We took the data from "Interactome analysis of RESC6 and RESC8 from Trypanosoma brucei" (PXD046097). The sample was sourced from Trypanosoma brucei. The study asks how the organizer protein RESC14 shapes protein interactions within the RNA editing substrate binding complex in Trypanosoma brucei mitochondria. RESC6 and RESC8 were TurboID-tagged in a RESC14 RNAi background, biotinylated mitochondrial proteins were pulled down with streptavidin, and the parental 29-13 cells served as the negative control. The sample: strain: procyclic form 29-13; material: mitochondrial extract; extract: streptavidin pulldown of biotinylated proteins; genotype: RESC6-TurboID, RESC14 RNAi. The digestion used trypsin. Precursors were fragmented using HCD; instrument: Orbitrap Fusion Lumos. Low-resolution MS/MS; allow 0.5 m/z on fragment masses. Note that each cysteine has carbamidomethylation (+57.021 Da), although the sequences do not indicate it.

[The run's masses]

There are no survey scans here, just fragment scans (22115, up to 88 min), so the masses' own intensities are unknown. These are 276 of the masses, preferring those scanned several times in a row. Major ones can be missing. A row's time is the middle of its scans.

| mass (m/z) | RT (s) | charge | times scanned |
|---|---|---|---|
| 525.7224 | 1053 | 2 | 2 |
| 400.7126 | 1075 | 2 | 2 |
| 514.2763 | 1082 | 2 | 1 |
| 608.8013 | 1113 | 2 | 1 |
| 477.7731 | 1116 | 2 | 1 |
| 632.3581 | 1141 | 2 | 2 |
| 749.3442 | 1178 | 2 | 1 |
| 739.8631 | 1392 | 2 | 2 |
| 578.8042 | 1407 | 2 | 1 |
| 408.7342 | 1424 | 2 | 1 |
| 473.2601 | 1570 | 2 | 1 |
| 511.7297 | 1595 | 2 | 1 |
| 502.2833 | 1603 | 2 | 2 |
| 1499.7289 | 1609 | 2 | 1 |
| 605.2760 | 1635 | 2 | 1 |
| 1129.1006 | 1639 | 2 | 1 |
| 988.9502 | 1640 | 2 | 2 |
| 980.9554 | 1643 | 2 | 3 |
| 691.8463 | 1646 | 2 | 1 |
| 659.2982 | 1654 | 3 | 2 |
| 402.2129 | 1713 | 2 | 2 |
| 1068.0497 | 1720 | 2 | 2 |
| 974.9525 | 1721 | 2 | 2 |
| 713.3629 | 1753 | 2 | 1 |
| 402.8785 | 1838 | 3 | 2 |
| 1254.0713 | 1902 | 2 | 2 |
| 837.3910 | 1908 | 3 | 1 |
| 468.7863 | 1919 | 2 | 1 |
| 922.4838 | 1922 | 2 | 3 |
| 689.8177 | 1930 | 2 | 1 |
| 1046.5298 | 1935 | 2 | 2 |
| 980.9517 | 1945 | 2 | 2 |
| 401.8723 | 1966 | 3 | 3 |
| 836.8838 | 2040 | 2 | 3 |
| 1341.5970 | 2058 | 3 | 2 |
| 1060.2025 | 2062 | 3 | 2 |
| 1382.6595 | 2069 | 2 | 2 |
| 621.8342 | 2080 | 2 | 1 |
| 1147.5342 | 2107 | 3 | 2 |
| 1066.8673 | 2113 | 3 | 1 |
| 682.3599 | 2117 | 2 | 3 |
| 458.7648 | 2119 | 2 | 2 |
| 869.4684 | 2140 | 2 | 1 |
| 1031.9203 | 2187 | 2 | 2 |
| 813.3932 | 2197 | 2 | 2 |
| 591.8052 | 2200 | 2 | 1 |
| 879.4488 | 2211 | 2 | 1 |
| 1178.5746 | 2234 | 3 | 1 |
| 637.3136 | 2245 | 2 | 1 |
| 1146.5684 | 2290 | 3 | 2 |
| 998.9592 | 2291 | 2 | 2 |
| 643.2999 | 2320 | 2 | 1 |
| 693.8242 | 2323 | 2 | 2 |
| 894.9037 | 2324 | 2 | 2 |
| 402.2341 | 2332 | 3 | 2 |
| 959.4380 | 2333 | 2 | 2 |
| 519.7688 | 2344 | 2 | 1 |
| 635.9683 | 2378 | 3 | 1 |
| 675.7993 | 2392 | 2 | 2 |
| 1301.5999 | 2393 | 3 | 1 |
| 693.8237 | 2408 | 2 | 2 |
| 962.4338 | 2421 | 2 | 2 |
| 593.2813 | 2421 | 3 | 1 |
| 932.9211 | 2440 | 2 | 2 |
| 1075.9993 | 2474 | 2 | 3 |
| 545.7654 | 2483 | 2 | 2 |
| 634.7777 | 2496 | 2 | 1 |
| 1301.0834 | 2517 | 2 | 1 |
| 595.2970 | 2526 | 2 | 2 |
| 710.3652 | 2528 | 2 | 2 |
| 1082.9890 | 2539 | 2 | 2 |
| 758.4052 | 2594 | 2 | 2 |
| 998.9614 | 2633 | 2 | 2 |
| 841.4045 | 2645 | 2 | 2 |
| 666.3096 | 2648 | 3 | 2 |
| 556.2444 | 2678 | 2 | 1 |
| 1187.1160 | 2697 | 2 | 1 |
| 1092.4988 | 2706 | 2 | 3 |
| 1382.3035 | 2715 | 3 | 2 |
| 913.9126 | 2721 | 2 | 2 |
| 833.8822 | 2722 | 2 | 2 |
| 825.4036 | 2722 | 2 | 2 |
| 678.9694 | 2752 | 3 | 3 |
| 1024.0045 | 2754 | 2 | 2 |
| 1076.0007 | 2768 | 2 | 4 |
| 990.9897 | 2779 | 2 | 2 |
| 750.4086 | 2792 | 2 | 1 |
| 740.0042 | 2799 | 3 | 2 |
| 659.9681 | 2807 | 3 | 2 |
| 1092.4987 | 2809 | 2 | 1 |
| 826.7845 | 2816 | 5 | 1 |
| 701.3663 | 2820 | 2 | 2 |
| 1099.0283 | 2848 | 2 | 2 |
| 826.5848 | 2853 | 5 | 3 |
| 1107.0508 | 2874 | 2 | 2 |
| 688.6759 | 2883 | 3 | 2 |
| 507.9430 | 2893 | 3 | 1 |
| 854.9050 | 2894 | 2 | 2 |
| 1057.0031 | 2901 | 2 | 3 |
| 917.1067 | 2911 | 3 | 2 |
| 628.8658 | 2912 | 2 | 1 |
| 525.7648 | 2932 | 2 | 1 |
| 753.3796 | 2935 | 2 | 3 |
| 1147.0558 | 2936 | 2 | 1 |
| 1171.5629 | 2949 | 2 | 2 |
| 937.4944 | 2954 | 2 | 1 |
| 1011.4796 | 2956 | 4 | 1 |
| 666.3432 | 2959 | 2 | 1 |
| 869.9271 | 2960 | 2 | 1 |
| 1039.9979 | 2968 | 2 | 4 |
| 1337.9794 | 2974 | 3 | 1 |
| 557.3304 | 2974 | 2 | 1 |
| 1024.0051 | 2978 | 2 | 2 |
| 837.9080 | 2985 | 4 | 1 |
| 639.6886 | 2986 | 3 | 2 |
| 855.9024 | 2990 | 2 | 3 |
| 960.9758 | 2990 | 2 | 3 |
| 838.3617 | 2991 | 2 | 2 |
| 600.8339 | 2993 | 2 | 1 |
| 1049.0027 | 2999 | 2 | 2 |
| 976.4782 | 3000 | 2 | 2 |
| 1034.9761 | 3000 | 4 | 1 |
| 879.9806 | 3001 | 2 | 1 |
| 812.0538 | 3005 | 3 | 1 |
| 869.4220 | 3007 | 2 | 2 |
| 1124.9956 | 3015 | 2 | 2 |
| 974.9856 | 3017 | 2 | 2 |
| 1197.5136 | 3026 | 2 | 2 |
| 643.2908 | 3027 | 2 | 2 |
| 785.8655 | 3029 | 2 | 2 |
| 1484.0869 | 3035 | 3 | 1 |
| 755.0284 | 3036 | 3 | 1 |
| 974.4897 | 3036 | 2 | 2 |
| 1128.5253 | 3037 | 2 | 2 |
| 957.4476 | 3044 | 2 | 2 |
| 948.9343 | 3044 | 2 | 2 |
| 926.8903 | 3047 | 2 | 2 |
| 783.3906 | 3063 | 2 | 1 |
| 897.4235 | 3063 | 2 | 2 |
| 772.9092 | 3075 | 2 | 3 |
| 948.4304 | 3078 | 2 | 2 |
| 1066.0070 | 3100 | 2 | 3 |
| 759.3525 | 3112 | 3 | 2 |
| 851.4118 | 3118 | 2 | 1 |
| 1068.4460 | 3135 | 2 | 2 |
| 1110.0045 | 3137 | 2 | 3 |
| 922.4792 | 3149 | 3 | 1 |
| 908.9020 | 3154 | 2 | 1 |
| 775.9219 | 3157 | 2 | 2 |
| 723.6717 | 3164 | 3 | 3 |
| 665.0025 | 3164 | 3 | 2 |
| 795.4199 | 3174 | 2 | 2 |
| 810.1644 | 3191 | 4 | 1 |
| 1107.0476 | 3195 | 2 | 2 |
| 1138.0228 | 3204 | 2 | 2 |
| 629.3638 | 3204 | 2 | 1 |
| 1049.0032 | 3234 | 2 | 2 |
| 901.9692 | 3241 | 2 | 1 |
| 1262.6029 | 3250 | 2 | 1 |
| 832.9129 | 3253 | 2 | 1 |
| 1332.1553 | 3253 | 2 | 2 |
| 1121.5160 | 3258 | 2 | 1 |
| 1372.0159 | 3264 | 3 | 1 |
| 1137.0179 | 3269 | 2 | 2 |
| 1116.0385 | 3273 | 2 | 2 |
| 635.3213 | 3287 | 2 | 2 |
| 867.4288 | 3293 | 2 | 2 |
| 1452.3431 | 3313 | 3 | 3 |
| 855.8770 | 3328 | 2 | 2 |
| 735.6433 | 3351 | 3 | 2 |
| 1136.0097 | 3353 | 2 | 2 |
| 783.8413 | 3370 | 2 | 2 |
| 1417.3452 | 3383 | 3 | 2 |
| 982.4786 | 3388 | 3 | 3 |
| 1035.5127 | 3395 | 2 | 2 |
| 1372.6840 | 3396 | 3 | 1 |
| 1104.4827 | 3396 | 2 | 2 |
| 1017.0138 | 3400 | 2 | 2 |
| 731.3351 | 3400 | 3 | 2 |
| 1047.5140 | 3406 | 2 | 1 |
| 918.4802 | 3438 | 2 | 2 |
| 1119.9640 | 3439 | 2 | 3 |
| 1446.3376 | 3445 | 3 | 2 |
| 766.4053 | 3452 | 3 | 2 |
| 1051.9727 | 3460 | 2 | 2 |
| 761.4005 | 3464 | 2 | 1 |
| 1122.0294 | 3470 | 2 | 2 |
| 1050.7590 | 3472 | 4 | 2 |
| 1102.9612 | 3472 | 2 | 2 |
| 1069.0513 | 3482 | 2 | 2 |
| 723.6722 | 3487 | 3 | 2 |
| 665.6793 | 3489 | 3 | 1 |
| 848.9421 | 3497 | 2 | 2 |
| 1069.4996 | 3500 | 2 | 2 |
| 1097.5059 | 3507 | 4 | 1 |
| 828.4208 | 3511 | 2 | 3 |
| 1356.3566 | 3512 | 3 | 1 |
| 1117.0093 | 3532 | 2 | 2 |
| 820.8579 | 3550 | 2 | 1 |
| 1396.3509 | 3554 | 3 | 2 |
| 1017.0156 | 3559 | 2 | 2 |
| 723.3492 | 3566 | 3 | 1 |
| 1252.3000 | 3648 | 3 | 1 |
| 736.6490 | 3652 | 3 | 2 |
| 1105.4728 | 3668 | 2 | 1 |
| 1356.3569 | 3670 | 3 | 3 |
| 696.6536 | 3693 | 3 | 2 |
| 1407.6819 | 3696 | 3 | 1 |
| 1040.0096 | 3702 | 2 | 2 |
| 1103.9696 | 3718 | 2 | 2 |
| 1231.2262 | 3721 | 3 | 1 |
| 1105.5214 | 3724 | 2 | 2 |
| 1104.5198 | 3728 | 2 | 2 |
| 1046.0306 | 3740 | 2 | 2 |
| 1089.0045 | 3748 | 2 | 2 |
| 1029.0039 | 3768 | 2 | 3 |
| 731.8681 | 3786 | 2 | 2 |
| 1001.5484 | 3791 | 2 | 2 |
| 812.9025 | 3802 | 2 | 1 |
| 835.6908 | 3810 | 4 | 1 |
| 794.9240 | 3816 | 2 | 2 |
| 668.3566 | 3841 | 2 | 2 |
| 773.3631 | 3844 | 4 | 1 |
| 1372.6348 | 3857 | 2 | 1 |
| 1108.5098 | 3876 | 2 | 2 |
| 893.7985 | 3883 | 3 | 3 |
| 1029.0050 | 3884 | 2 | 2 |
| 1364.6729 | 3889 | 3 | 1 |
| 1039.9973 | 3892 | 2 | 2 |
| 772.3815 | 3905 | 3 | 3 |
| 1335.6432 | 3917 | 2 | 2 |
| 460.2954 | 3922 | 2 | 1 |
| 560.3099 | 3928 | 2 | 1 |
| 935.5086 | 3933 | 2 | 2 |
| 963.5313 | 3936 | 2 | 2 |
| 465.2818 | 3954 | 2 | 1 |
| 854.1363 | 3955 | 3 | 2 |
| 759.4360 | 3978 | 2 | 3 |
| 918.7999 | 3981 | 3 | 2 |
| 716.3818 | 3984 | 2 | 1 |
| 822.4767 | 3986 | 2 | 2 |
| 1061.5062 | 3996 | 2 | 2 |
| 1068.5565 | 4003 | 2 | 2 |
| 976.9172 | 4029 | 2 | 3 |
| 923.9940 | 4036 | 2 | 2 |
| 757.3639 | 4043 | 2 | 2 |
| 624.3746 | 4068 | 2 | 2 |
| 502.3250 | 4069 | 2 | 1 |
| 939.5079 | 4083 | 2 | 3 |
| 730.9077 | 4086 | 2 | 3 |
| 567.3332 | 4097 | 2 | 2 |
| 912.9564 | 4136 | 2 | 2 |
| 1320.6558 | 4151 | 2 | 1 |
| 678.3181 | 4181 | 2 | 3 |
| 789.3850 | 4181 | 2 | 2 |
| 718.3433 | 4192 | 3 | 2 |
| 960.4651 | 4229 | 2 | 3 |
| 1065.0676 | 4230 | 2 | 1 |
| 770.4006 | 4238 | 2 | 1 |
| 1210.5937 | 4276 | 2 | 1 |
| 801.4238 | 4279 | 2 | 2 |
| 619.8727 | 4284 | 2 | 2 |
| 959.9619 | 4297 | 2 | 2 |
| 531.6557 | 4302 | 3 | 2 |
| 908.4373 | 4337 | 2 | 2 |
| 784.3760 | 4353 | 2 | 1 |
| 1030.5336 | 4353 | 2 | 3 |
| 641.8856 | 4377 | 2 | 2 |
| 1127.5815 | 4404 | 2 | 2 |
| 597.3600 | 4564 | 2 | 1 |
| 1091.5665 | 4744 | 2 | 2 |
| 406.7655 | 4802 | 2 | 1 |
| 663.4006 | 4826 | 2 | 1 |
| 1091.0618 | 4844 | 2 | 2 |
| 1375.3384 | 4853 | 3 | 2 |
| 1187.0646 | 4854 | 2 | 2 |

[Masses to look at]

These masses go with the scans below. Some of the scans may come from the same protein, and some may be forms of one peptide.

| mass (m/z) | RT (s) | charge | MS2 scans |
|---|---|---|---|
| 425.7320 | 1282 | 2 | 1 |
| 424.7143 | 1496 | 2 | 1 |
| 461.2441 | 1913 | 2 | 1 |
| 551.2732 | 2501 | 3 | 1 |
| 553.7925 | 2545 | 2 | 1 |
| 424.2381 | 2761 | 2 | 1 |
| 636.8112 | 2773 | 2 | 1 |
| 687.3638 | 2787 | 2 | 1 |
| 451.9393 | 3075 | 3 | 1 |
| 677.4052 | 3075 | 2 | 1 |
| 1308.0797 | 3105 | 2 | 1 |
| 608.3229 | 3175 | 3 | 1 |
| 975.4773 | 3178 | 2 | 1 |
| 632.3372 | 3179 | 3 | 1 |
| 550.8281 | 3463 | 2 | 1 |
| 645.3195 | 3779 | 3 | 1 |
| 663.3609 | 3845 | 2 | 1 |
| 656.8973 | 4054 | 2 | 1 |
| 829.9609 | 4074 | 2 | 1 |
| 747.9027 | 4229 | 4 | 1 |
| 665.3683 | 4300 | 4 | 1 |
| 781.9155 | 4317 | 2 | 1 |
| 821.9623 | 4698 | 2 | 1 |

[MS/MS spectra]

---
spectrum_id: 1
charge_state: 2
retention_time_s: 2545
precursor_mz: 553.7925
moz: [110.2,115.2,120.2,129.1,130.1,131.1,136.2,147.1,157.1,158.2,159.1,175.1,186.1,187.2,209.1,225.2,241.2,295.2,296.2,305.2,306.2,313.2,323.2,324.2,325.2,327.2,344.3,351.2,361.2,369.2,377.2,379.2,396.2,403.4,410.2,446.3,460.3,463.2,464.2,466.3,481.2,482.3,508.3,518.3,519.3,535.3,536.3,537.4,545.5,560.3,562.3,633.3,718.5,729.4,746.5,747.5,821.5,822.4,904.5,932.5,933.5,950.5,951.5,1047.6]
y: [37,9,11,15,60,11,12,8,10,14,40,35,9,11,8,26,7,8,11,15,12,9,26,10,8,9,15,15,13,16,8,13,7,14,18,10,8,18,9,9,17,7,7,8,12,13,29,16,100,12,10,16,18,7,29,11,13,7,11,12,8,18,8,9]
Assigned peaks: 120.2 = F immonium; 129.1 = a1; 157.1 = y1-H2O; 158.2 = y1-NH3; 159.1 = W immonium; 175.1 = y1; 344.3 = y2-NH3; 361.2 = y2; 562.3 = b4; 633.3 = b5; 718.5 = a6; 729.4 = b6-NH3; 746.5 = b6; 747.5 = b6 isotope; 821.5 = y6; 822.4 = y6 isotope; 904.5 = a7; 932.5 = b7; 950.5 = y7; 951.5 = y7 isotope
Assignment: REFEAIWR
Confidence: 0.99

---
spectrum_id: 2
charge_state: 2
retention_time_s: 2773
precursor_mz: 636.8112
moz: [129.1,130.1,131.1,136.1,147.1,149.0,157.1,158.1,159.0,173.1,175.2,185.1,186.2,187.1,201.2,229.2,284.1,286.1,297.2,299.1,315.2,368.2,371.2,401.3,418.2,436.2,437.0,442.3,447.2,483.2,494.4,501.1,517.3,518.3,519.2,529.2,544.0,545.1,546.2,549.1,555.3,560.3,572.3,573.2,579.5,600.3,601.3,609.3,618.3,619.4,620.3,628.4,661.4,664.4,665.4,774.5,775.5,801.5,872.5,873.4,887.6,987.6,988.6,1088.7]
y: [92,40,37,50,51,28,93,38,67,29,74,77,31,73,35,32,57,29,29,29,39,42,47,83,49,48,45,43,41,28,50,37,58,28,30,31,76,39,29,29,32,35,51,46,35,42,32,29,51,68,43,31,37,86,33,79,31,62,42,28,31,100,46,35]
Assigned peaks: 157.1 = y1-H2O; 175.2 = y1; 187.1 = b2; 286.1 = b3; 401.3 = b4 or y6++; 418.2 = y3; 494.4 = y8++; 517.3 = y4; 544.0 = y9++; 579.5 = y10++; 609.3 = b6; 664.4 = y5; 665.4 = y5 isotope; 801.5 = y6; 872.5 = y7; 873.4 = y7 isotope; 987.6 = y8; 988.6 = y8 isotope
Assignment: DAVDAHFVGWR
Confidence: 0.99

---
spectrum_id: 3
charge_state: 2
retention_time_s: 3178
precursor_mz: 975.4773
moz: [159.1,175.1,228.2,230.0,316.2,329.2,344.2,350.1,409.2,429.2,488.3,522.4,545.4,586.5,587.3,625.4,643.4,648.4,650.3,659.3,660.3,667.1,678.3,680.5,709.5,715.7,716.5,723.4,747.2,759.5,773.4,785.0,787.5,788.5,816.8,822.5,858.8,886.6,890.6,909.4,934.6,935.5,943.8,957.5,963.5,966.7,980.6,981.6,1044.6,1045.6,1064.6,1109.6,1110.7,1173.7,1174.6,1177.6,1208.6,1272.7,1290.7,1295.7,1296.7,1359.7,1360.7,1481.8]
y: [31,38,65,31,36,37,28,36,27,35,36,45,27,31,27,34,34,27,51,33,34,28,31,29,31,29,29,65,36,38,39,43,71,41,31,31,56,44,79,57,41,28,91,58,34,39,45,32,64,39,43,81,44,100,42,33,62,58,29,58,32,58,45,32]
Assigned peaks: 175.1 = y1; 409.2 = y3; 522.4 = y4; 650.3 = y5; 660.3 = b7-H2O; 678.3 = b7; 680.5 = y12++; 759.5 = b8-H2O; 773.4 = y14++; 787.5 = y6; 788.5 = y6 isotope; 886.6 = y7; 890.6 = y16++; 966.7 = prec-H2O++; 1044.6 = y9; 1045.6 = y9 isotope; 1064.6 = b11; 1173.7 = y10; 1174.6 = y10 isotope; 1272.7 = y11; 1359.7 = y12; 1360.7 = y12 isotope
Assignment: GIFSDASVEASVHQLM(ox)SR
Confidence: 0.99

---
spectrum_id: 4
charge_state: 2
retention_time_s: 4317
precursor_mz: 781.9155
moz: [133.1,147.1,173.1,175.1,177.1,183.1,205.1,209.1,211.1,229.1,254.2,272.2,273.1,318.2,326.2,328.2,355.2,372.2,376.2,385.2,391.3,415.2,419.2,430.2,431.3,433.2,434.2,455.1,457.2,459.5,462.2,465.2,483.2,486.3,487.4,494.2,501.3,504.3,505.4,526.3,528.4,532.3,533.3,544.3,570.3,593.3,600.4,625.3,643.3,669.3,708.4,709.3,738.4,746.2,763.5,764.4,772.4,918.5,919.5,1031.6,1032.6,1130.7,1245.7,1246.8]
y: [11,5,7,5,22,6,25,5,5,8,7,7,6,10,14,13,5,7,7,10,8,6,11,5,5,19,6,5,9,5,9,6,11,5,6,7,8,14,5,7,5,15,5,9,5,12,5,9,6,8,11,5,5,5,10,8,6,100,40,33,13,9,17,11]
Assigned peaks: 147.1 = y1; 177.1 = a2; 205.1 = b2; 318.2 = b3; 415.2 = b4-H2O; 433.2 = b4; 434.2 = b4 isotope; 462.2 = y4; 504.3 = a5; 532.3 = b5; 533.3 = b5 isotope; 593.3 = y5; 708.4 = y6; 709.3 = y6 isotope; 918.5 = y8; 919.5 = y8 isotope; 1031.6 = y9; 1032.6 = y9 isotope; 1130.7 = y10; 1245.7 = y11; 1246.8 = y11 isotope
Assignment: GFIDVLPIDMSVEK
Confidence: 0.99

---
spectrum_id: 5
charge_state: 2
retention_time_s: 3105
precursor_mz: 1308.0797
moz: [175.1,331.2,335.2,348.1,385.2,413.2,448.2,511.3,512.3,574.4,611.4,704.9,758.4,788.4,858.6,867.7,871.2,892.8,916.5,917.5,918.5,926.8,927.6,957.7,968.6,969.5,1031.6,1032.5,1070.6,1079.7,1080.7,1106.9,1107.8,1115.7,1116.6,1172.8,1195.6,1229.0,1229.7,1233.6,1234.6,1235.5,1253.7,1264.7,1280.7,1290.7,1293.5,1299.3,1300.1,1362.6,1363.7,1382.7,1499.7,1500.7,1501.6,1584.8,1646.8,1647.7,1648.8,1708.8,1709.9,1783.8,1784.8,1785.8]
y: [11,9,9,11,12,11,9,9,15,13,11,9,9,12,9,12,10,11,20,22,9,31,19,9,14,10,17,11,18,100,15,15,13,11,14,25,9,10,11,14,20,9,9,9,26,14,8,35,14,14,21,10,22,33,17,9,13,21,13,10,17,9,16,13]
Assigned peaks: 175.1 = y1; 335.2 = y2; 448.2 = y3; 611.4 = y4; 758.4 = y5; 892.8 = y14++; 916.5 = y7; 968.6 = b9; 969.5 = b9 isotope; 1031.6 = y8; 1032.5 = y8 isotope; 1115.7 = b10; 1233.6 = y10; 1234.6 = b11-H2O; 1235.5 = b11-H2O isotope; 1362.6 = y11; 1363.7 = b12-H2O; 1499.7 = y12; 1646.8 = y13; 1783.8 = y14
Assignment: SALGEPFEHFHESDDSAFYICR picked at isotope +1
Confidence: 0.99

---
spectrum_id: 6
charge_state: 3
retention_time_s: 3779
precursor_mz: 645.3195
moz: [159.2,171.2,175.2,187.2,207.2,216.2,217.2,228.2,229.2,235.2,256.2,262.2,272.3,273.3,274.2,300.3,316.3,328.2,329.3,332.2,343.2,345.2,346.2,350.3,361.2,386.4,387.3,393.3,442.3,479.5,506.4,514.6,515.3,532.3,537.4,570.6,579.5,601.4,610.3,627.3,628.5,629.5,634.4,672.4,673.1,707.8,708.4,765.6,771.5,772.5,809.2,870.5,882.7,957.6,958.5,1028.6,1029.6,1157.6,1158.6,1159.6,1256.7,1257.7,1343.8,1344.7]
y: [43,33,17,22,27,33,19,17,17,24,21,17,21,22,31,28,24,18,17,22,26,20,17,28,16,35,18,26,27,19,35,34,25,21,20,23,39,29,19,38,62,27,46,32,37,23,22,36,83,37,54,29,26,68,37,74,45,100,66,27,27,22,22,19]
Against scan 3, this peptide measures about 16.00 Da lighter. The peaks in common include that scan's y1. Moved by the same mass: scan 3's y3 to 393.3, y4 to 506.4, y5 to 634.4, y6 to 771.5, y7 to 870.5.
Assigned peaks: 171.2 = b2; 175.2 = y1; 262.2 = y2; 300.3 = b3-H2O; 386.4 = y6++; 393.3 = y3; 479.5 = y8++; 506.4 = y4; 514.6 = y9++; 570.6 = y10-H2O++; 579.5 = y10++; 634.4 = y5; 672.4 = y12++; 707.8 = y13++; 765.6 = y14++; 771.5 = y6; 772.5 = y6 isotope; 809.2 = y15++; 870.5 = y7; 882.7 = y16++; 957.6 = y8; 958.5 = y8 isotope; 1028.6 = y9; 1029.6 = y9 isotope; 1157.6 = y10; 1158.6 = y10 isotope; 1256.7 = y11; 1257.7 = y11 isotope; 1343.8 = y12; 1344.7 = y12 isotope
Assignment: GIFSDASVEASVHQLMSR
Confidence: 0.99

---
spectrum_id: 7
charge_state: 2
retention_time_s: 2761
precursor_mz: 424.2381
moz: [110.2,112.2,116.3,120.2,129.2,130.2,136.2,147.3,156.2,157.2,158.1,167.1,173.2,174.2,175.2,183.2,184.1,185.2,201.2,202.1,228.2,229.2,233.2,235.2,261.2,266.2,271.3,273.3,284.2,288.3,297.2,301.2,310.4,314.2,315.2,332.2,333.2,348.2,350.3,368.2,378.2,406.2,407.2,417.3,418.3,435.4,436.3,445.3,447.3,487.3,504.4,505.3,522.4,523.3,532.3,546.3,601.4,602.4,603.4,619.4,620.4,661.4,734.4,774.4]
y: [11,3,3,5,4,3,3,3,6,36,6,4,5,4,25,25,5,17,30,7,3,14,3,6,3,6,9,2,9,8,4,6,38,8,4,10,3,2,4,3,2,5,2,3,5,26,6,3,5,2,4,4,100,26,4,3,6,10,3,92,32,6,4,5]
Assigned peaks: 120.2 = F immonium; 157.2 = y1-H2O; 175.2 = y1; 201.2 = a2; 229.2 = b2; 271.3 = y2-NH3; 288.3 = y2; 310.4 = y5++; 417.3 = y3-H2O; 418.3 = y3-NH3; 435.4 = y3; 436.3 = y3 isotope; 504.4 = y4-H2O; 505.3 = y4-NH3; 522.4 = y4; 523.3 = y4 isotope; 532.3 = a5; 601.4 = y5-H2O; 602.4 = y5-NH3; 603.4 = y5-NH3 isotope; 619.4 = y5; 620.4 = y5 isotope; 734.4 = y6
Assignment: LDPSFLR
Confidence: 0.99

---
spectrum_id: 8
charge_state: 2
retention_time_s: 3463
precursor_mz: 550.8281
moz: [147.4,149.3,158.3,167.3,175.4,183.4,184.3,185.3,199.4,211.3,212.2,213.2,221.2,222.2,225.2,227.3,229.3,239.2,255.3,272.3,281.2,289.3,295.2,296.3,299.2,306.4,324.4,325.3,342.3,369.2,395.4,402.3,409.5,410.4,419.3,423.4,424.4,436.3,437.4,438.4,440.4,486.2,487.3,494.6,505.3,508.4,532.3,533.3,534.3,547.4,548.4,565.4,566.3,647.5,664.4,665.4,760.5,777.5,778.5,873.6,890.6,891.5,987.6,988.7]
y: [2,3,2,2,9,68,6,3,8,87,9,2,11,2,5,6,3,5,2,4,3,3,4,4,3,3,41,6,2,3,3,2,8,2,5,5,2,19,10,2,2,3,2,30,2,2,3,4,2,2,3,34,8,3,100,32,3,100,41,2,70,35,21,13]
Assigned peaks: 175.4 = y1; 183.4 = a2; 211.3 = b2; 272.3 = y2-NH3; 289.3 = y2; 296.3 = a3; 306.4 = b3-H2O; 324.4 = b3; 409.5 = a4; 436.3 = y3; 494.6 = y8++; 547.4 = y4-H2O; 548.4 = y4-NH3; 565.4 = y4; 566.3 = y4 isotope; 664.4 = y5; 665.4 = y5 isotope; 760.5 = y6-NH3; 777.5 = y6; 778.5 = y6 isotope; 873.6 = y7-NH3; 890.6 = y7; 891.5 = y7 isotope; 987.6 = y8; 988.7 = y8 isotope
Assignment: LPLIVEFNR
Confidence: 0.99

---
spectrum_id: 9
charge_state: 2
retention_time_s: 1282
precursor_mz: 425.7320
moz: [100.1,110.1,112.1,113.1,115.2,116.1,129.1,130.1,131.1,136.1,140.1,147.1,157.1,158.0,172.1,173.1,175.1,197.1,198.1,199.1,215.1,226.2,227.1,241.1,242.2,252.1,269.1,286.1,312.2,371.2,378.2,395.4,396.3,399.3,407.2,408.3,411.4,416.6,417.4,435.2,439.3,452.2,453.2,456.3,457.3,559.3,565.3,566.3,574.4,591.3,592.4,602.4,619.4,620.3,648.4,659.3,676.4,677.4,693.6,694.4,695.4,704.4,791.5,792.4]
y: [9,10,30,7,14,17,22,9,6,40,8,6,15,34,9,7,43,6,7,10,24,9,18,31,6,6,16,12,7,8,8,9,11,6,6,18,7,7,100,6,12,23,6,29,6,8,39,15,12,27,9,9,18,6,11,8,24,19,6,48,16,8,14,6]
Assigned peaks: 129.1 = a1; 136.1 = Y immonium; 157.1 = y1-H2O; 175.1 = y1; 215.1 = y2-NH3; 269.1 = b2-NH3; 286.1 = b2; 371.2 = a3; 378.2 = y3-NH3; 395.4 = y3; 399.3 = b3; 435.2 = y4-NH3; 439.3 = b4-NH3; 452.2 = y4; 453.2 = y4 isotope; 456.3 = b4; 457.3 = b4 isotope; 565.3 = y5; 566.3 = y5 isotope; 591.3 = a5; 602.4 = b5-NH3; 619.4 = b5; 620.3 = b5 isotope; 648.4 = a6; 659.3 = b6-NH3; 676.4 = b6; 694.4 = y6; 695.4 = y6 isotope
Assignment: REIGYGR
Confidence: 0.99

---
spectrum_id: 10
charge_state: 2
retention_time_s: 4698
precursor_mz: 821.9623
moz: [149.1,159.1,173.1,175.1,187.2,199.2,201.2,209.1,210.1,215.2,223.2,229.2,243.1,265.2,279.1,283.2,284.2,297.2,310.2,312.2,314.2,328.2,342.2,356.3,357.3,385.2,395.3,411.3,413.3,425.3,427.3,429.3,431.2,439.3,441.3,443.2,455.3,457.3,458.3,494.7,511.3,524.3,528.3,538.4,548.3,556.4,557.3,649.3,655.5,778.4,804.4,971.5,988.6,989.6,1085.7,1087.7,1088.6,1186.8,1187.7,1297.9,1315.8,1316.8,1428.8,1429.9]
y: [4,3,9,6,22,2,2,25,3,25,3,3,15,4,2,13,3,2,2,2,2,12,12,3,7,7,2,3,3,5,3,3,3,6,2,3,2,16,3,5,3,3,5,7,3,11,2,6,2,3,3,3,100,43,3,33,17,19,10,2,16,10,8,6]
Assigned peaks: 175.1 = y1; 187.2 = a2; 215.2 = b2; 310.2 = b3-H2O; 328.2 = b3; 429.3 = a4; 439.3 = b4-H2O; 457.3 = b4; 458.3 = b4 isotope; 528.3 = a5; 538.4 = b5-H2O; 548.3 = y4; 556.4 = b5; 557.3 = b5 isotope; 649.3 = y5; 655.5 = b6; 778.4 = y6; 971.5 = y8-NH3; 988.6 = y8; 989.6 = y8 isotope; 1087.7 = y9; 1088.6 = y9 isotope; 1186.8 = y10; 1187.7 = y10 isotope; 1315.8 = y11; 1316.8 = y11 isotope; 1428.8 = y12; 1429.9 = y12 isotope
Assignment: TLLEVVPLETLMER
Confidence: 0.99

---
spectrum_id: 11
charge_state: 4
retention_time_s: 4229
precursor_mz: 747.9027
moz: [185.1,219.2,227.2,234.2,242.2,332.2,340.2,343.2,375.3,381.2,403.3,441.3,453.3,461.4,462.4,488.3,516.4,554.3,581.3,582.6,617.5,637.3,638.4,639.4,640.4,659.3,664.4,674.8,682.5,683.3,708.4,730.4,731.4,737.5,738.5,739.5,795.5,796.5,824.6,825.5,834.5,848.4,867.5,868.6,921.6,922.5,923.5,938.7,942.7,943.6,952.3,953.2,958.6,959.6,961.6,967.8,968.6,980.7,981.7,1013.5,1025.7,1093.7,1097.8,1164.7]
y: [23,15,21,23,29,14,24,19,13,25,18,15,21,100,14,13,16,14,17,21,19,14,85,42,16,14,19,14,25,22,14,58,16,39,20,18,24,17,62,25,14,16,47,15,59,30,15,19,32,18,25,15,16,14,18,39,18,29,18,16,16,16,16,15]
Assigned peaks: 234.2 = y2; 242.2 = b2; 343.2 = b3; 381.2 = y3; 461.4 = y9++; 581.3 = y5; 638.4 = y6; 639.4 = y6 isotope; 682.5 = b6; 737.5 = y7; 738.5 = y7 isotope; 795.5 = b7; 824.6 = y8; 825.5 = y8 isotope; 921.6 = y9; 922.5 = y9 isotope; 942.7 = b8; 943.6 = b8 isotope; 967.8 = y19++; 1025.7 = b19-H2O++; 1097.8 = y21++
Assignment: LKTPEIIFLGPDEHTAGTFPSVGSLFSK
Confidence: 0.99

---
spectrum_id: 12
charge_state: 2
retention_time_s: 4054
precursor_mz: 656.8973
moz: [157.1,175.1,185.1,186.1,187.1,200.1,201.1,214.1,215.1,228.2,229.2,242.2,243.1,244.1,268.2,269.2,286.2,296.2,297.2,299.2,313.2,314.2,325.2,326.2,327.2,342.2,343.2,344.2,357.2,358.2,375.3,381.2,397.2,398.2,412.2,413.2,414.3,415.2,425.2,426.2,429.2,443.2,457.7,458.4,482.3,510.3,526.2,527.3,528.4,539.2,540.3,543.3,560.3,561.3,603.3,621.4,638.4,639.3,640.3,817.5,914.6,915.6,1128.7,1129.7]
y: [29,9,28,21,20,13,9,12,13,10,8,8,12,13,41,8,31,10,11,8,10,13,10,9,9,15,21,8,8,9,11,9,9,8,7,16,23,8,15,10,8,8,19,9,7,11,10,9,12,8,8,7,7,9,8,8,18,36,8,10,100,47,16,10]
Assigned peaks: 157.1 = a2 or y1-H2O; 175.1 = y1; 185.1 = b2; 268.2 = b3-H2O; 286.2 = b3; 357.2 = y3-H2O; 358.2 = y3-NH3; 375.3 = y3; 381.2 = b4-H2O; 603.3 = y5; 621.4 = y11++; 817.5 = y7; 914.6 = y8; 915.6 = y8 isotope; 1128.7 = y10; 1129.7 = y10 isotope
Assignment: AITLPTLLDTVR
Confidence: 0.99

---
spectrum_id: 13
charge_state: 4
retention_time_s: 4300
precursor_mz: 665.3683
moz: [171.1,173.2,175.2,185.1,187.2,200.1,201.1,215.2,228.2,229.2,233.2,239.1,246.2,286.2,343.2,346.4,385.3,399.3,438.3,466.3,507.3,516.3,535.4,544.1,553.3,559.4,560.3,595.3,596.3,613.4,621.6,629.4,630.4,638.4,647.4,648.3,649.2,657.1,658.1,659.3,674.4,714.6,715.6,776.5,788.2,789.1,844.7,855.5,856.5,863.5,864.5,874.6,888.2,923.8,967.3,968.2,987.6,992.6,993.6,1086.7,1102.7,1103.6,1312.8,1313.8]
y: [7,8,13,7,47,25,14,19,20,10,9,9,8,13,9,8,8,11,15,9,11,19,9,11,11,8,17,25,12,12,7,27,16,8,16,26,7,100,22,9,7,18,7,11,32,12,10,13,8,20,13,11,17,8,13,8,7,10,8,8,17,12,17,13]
Assigned peaks: 175.2 = y1; 187.2 = a2; 215.2 = b2; 286.2 = b3; 385.3 = b4; 399.3 = y3-NH3; 544.1 = y9++; 595.3 = b6-H2O; 596.3 = b6-H2O isotope; 613.4 = b6; 657.1 = y11++; 674.4 = y5; 714.6 = y12++; 788.2 = y13++; 844.7 = y14++; 888.2 = y15++; 923.8 = y16++; 967.3 = y17++; 1086.7 = y9; 1312.8 = y11; 1313.8 = y11 isotope
Assignment: TLAVLDISASLFDPEGLNKEELKR
Confidence: 0.99

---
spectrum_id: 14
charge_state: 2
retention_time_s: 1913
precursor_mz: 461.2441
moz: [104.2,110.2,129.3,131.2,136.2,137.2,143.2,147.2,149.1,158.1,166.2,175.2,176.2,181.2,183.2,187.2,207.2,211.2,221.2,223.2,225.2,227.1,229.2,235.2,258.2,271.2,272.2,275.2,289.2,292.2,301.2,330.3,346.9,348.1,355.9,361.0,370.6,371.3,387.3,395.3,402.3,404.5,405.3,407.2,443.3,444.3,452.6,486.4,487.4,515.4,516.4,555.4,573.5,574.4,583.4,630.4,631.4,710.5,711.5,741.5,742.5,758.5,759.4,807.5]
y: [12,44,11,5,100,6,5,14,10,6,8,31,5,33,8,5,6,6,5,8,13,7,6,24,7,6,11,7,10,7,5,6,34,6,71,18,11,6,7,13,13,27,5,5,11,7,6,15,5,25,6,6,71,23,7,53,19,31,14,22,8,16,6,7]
Assigned peaks: 158.1 = y1-NH3; 175.2 = y1; 258.2 = y4++; 271.2 = y2-H2O; 272.2 = y2-NH3; 275.2 = b2-NH3; 289.2 = y2; 292.2 = b2; 402.3 = y3; 407.2 = b3; 515.4 = y4; 516.4 = y4 isotope; 630.4 = y5; 631.4 = y5 isotope; 741.5 = y6-NH3; 742.5 = y6-NH3 isotope; 758.5 = y6; 759.4 = y6 isotope
Assignment: YQDLINR
Confidence: 0.99

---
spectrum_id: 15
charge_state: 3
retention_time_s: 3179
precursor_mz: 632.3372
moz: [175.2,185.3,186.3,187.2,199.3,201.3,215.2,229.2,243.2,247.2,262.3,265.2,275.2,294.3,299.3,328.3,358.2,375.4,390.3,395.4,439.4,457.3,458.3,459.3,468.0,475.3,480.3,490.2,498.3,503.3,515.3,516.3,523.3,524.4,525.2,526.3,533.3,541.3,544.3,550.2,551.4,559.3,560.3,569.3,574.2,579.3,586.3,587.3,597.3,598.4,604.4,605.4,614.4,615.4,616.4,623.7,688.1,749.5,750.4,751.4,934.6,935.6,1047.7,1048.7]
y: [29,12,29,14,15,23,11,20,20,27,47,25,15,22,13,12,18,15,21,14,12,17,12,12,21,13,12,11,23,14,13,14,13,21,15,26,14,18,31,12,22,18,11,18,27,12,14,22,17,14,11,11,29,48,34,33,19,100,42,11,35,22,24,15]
Assigned peaks: 175.2 = y1; 265.2 = a2; 275.2 = b2-H2O; 375.4 = y6++ or b6++; 439.4 = y7++; 468.0 = y8++; 503.3 = b4-H2O; 524.4 = y9++; 551.4 = y4; 574.2 = y10++ or b10++; 623.7 = y11++; 688.1 = y12++; 749.5 = y6; 750.4 = y6 isotope; 934.6 = y8; 935.6 = y8 isotope; 1047.7 = y9; 1048.7 = y9 isotope
Assignment: EYDLEVVLGKPTVNYR
Confidence: 0.99

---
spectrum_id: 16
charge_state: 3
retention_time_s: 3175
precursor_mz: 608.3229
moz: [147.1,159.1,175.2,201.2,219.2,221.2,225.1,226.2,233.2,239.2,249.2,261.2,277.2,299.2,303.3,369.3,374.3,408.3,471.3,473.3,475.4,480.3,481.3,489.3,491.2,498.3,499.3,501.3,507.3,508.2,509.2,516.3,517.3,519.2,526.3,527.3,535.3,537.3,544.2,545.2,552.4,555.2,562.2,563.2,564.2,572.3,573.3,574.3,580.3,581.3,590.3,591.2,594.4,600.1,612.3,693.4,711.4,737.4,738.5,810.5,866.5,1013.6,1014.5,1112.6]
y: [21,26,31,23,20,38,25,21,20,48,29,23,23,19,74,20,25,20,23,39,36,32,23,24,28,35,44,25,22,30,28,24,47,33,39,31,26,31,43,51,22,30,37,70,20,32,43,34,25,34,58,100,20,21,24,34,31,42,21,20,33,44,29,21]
Assigned peaks: 175.2 = y1; 239.2 = b2; 303.3 = y2; 369.3 = y6++; 471.3 = a4; 475.4 = y4; 499.3 = b4; 507.3 = y8++; 544.2 = b9++; 594.4 = b5-H2O; 612.3 = b5; 693.4 = b6-H2O; 711.4 = b6; 737.4 = y6; 738.5 = y6 isotope; 810.5 = b7; 866.5 = y7; 1013.6 = y8; 1014.5 = y8 isotope; 1112.6 = y9
Assignment: HTPYLVVFEYVGDKR
Confidence: 0.99

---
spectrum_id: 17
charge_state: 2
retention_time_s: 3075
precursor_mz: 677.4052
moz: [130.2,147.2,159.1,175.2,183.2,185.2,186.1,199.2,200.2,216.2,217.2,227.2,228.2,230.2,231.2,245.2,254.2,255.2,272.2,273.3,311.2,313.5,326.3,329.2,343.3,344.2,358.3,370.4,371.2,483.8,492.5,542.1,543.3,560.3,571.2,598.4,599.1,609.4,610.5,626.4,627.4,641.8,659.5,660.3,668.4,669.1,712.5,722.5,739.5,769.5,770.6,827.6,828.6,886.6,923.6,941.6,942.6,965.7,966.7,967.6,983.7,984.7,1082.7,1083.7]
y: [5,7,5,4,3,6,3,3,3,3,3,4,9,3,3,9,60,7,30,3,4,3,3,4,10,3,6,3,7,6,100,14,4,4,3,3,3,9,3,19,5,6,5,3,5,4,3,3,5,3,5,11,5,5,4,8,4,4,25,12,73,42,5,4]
Assigned peaks: 159.1 = b2; 175.2 = y1; 254.2 = b3-H2O or y2-H2O; 272.2 = y2 or b3; 343.3 = a4; 370.4 = y6++; 371.2 = b4; 492.5 = y8++; 542.1 = y9++ or b10++; 609.4 = y5-NH3; 610.5 = y5-NH3 isotope; 626.4 = y5; 627.4 = y5 isotope; 668.4 = prec-H2O++; 722.5 = y6-NH3; 739.5 = y6; 886.6 = y7; 966.7 = y8-NH3; 967.6 = y8-NH3 isotope; 983.7 = y8; 984.7 = y8 isotope
Assignment: ASLVPFLPTRPR
Confidence: 0.99

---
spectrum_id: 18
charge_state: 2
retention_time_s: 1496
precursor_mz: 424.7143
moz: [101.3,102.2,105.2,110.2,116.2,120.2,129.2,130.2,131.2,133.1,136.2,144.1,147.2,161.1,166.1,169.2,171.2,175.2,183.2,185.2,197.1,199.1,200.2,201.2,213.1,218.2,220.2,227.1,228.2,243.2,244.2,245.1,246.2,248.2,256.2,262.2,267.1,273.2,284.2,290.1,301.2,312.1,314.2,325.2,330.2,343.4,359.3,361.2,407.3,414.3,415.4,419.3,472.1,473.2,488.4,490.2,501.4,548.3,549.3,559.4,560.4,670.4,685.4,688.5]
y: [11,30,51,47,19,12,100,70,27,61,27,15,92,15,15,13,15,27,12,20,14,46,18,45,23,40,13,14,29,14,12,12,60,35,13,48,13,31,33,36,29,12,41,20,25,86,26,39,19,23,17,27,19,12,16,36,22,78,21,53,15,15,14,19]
Assigned peaks: 129.2 = y1-H2O; 133.1 = a1; 147.2 = y1; 228.2 = y2-H2O; 246.2 = y2; 262.2 = a2; 290.1 = b2; 359.3 = y3; 361.2 = b3; 472.1 = b4-H2O; 488.4 = y4; 490.2 = b4; 559.4 = y5; 560.4 = y5 isotope; 670.4 = y6-H2O; 688.5 = y6
Assignment: CEAEIVK
Confidence: 0.99

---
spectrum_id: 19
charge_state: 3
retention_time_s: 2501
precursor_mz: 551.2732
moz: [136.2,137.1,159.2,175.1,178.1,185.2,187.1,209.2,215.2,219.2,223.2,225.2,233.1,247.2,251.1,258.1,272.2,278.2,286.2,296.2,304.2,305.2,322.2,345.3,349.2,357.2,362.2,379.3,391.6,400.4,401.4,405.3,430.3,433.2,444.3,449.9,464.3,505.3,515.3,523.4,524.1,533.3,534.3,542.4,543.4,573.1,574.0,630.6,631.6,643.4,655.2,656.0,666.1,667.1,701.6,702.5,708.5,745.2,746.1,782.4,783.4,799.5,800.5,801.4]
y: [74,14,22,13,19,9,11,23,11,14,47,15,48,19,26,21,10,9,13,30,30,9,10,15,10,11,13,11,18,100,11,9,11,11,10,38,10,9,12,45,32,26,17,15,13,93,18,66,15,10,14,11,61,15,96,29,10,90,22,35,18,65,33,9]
Assigned peaks: 136.2 = Y immonium; 175.1 = y1; 223.2 = a2; 233.1 = b2-H2O; 251.1 = b2; 272.2 = y2; 304.2 = b3-H2O or b6++; 322.2 = b3; 400.4 = y7++; 449.9 = y8++; 523.4 = y9++; 542.4 = y5; 573.1 = y10++; 630.6 = y11++; 666.1 = y12++; 701.6 = y13++; 745.2 = y14++; 799.5 = y7; 800.5 = y7 isotope
Assignment: YSAADVFVPCGGRPR
Confidence: 0.99

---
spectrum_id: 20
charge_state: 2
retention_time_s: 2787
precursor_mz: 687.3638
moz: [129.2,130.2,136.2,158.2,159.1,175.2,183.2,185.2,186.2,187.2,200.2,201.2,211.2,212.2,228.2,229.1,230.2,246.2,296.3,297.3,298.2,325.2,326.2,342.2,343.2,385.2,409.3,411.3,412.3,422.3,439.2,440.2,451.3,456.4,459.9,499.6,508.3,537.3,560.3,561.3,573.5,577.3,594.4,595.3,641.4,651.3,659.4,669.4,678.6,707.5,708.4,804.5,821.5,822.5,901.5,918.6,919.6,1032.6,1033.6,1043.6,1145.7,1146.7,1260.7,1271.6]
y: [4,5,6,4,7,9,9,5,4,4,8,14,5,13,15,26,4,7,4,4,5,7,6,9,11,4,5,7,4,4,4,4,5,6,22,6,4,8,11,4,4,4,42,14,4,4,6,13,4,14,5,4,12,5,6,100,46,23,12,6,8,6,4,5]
Assigned peaks: 136.2 = Y immonium; 158.2 = y1-NH3; 175.2 = y1; 201.2 = a2; 211.2 = b2-H2O; 212.2 = b2-NH3; 228.2 = y2-H2O; 229.1 = b2; 246.2 = y2; 342.2 = b3; 409.3 = y3; 411.3 = y8++; 439.2 = b4-NH3; 456.4 = b4; 459.9 = y9++; 537.3 = y5; 573.5 = y11++; 577.3 = y6-NH3; 594.4 = y6; 595.3 = y6 isotope; 678.6 = prec-H2O++; 707.5 = y7; 708.4 = y7 isotope; 804.5 = y8-NH3; 821.5 = y8; 822.5 = y8 isotope; 901.5 = y9-NH3; 918.6 = y9; 919.6 = y9 isotope; 1032.6 = y10; 1033.6 = y10 isotope; 1145.7 = y11; 1146.7 = y11 isotope; 1260.7 = y12
Assignment: IDINPNIGGAYAR
Confidence: 0.99

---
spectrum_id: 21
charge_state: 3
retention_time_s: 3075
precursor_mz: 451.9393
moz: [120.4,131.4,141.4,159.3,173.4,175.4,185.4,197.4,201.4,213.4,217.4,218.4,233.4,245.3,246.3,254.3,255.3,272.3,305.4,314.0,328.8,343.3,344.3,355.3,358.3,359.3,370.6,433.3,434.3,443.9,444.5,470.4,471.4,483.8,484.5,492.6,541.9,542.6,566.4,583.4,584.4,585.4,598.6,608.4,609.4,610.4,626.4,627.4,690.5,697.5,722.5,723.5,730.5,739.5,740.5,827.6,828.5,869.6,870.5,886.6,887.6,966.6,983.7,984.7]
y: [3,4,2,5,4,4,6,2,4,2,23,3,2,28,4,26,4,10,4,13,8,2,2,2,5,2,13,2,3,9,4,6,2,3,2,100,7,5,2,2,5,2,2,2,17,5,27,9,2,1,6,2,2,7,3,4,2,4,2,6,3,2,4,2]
Same neutral mass as scan 17, in a different charge state and at about the same time. Recurring here: that scan's y5, y6, y6++, y7, y8 and y8++.
Assigned peaks: 254.3 = b3-H2O or y2-H2O; 272.3 = y2 or b3; 314.0 = y5++; 343.3 = a4; 370.6 = y6++; 443.9 = y7++; 492.6 = y8++; 598.6 = y10++; 609.4 = y5-NH3; 610.4 = y5-NH3 isotope; 626.4 = y5; 627.4 = y5 isotope; 722.5 = y6-NH3; 723.5 = y6-NH3 isotope; 739.5 = y6; 740.5 = y6 isotope; 869.6 = y7-NH3; 870.5 = y7-NH3 isotope; 886.6 = y7; 887.6 = y7 isotope; 983.7 = y8; 984.7 = y8 isotope
Assignment: ASLVPFLPTRPR
Confidence: 0.99

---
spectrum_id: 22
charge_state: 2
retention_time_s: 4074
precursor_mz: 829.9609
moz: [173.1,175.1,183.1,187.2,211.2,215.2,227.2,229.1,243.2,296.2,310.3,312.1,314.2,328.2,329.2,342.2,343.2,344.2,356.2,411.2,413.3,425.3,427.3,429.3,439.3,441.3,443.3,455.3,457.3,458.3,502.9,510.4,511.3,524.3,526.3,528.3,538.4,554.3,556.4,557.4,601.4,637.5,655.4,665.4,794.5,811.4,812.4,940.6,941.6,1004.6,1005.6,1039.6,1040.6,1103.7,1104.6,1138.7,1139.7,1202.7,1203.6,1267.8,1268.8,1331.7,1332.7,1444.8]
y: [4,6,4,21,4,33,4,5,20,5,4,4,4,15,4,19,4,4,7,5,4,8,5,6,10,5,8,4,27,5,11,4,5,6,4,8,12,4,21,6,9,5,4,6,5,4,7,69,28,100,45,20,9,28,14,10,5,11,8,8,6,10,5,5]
Relative to scan 10, this peptide measures about 16.00 Da heavier. The peaks in common include that scan's b2, b3, b4, b5, b6 and y1. Moved by the same mass: that scan's y5 to 665.4, y6 to 794.5, y8 to 1004.6, y9 to 1103.7, y10 to 1202.7.
Assigned peaks: 175.1 = y1; 187.2 = a2; 215.2 = b2; 310.3 = b3-H2O; 328.2 = b3; 429.3 = a4; 439.3 = b4-H2O; 457.3 = b4; 458.3 = b4 isotope; 502.9 = y8++; 528.3 = a5; 538.4 = b5-H2O; 556.4 = b5; 557.4 = b5 isotope; 637.5 = b6-H2O; 655.4 = b6; 665.4 = y5; 794.5 = y6; 1004.6 = y8; 1005.6 = y8 isotope; 1103.7 = y9; 1104.6 = y9 isotope; 1202.7 = y10; 1203.6 = y10 isotope; 1331.7 = y11; 1332.7 = y11 isotope; 1444.8 = y12
Assignment: TLLEVVPLETLM(ox)ER
Confidence: 0.99

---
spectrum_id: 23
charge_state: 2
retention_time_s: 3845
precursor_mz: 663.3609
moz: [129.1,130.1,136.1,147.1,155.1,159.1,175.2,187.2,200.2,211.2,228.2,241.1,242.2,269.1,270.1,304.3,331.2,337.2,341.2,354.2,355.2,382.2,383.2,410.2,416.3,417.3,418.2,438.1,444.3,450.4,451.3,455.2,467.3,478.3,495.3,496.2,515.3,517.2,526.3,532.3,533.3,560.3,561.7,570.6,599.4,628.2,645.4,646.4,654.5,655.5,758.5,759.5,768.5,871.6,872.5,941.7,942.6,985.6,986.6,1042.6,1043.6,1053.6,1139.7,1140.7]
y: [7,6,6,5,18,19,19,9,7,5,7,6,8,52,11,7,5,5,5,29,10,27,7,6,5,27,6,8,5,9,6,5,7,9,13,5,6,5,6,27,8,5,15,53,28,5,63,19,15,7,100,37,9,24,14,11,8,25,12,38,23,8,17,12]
Assigned peaks: 159.1 = a2; 175.2 = y1; 187.2 = b2; 304.3 = y2; 341.2 = b4; 417.3 = y3; 418.2 = y3 isotope; 438.1 = b5-NH3; 455.2 = b5; 515.3 = y4-NH3; 532.3 = y4; 533.3 = y4 isotope; 570.6 = y10++; 645.4 = y5; 646.4 = y5 isotope; 654.5 = prec-H2O++; 758.5 = y6; 759.5 = y6 isotope; 871.6 = y7; 872.5 = y7 isotope; 985.6 = y8; 986.6 = y8 isotope; 1042.6 = y9; 1043.6 = y9 isotope; 1139.7 = y10; 1140.7 = y10 isotope
Assignment: DAPGNILLDLER
Confidence: 0.99

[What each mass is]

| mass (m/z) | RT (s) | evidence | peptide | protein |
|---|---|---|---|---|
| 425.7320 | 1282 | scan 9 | REIGYGR | Tb03.27F10.740 |
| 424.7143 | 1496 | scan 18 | CEAEIVK | NAD-specific glutamate dehydrogenase (Q38EX6) |
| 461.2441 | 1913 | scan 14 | YQDLINR | NAD-specific glutamate dehydrogenase (Q38EX6) |
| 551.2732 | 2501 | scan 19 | YSAADVFVPCGGRPR | NAD-specific glutamate dehydrogenase (Q38EX6) |
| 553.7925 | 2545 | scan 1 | REFEAIWR | NAD-specific glutamate dehydrogenase (Q38EX6) |
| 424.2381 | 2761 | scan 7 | LDPSFLR | NAD-specific glutamate dehydrogenase (Q38EX6) |
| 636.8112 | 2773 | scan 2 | DAVDAHFVGWR | Tb07.27M11.140 |
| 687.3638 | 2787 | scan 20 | IDINPNIGGAYAR | Tb03.27F10.740 |
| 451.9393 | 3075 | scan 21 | ASLVPFLPTRPR | NAD-specific glutamate dehydrogenase (Q38EX6) |
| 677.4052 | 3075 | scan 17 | ASLVPFLPTRPR | NAD-specific glutamate dehydrogenase (Q38EX6) |
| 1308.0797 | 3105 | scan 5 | SALGEPFEHFHESDDSAFYICR picked at isotope +1 | NAD-specific glutamate dehydrogenase (Q38EX6) |
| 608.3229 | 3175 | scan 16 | HTPYLVVFEYVGDKR | lap |
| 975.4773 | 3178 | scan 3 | GIFSDASVEASVHQLM(ox)SR | NAD-specific glutamate dehydrogenase (Q38EX6) |
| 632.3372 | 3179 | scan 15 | EYDLEVVLGKPTVNYR | Elongation factor G, mitochondrial (Q38BA0) |
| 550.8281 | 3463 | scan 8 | LPLIVEFNR | Tb03.27F10.740 |
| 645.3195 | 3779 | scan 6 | GIFSDASVEASVHQLMSR | NAD-specific glutamate dehydrogenase (Q38EX6) |
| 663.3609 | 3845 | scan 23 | DAPGNILLDLER | lap |
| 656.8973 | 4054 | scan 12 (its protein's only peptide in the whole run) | AITLPTLLDTVR | Uncharacterized protein (Q38AH3) (rests on one peptide) |
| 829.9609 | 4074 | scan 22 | TLLEVVPLETLM(ox)ER | NAD-specific glutamate dehydrogenase (Q38EX6) |
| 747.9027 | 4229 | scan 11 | LKTPEIIFLGPDEHTAGTFPSVGSLFSK | NAD-specific glutamate dehydrogenase (Q38EX6) |
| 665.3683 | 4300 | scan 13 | TLAVLDISASLFDPEGLNKEELKR | NAD-specific glutamate dehydrogenase (Q38EX6) |
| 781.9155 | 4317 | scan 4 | GFIDVLPIDMSVEK | Elongation factor G, mitochondrial (Q38BA0) |
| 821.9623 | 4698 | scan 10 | TLLEVVPLETLMER | NAD-specific glutamate dehydrogenase (Q38EX6) |

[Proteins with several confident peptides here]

- Scans 1, 3, 5, 6, 7, 10, 11, 13, 14, 17, 18, 19, 21 and 22: 11 peptides of NAD-specific glutamate dehydrogenase (Tb09.160.4310, Q38EX6). These scans cover residues 30-36, 42-59, 88-109, 190-196, 274-285, 436-442, 561-588, 663-686, 739-753, 875-882 and 933-946 of its 992 residues.
- Scans 4 and 15: 2 peptides of Elongation factor G, mitochondrial (Tb10.70.2190, Q38BA0). These scans cover residues 503-518 and 546-559 of its 746 residues.
- Scans 8, 9 and 20: 3 peptides of SET domain-containing protein (Tb03.27F10.740, Q57WV8). These scans cover residues 72-84, 90-96 and 199-207 of its 334 residues.
- Scans 16 and 23: 2 peptides of Cytosolic leucyl aminopeptidase (lap, Q6Q833). These scans cover residues 87-98 and 288-302 of its 671 residues.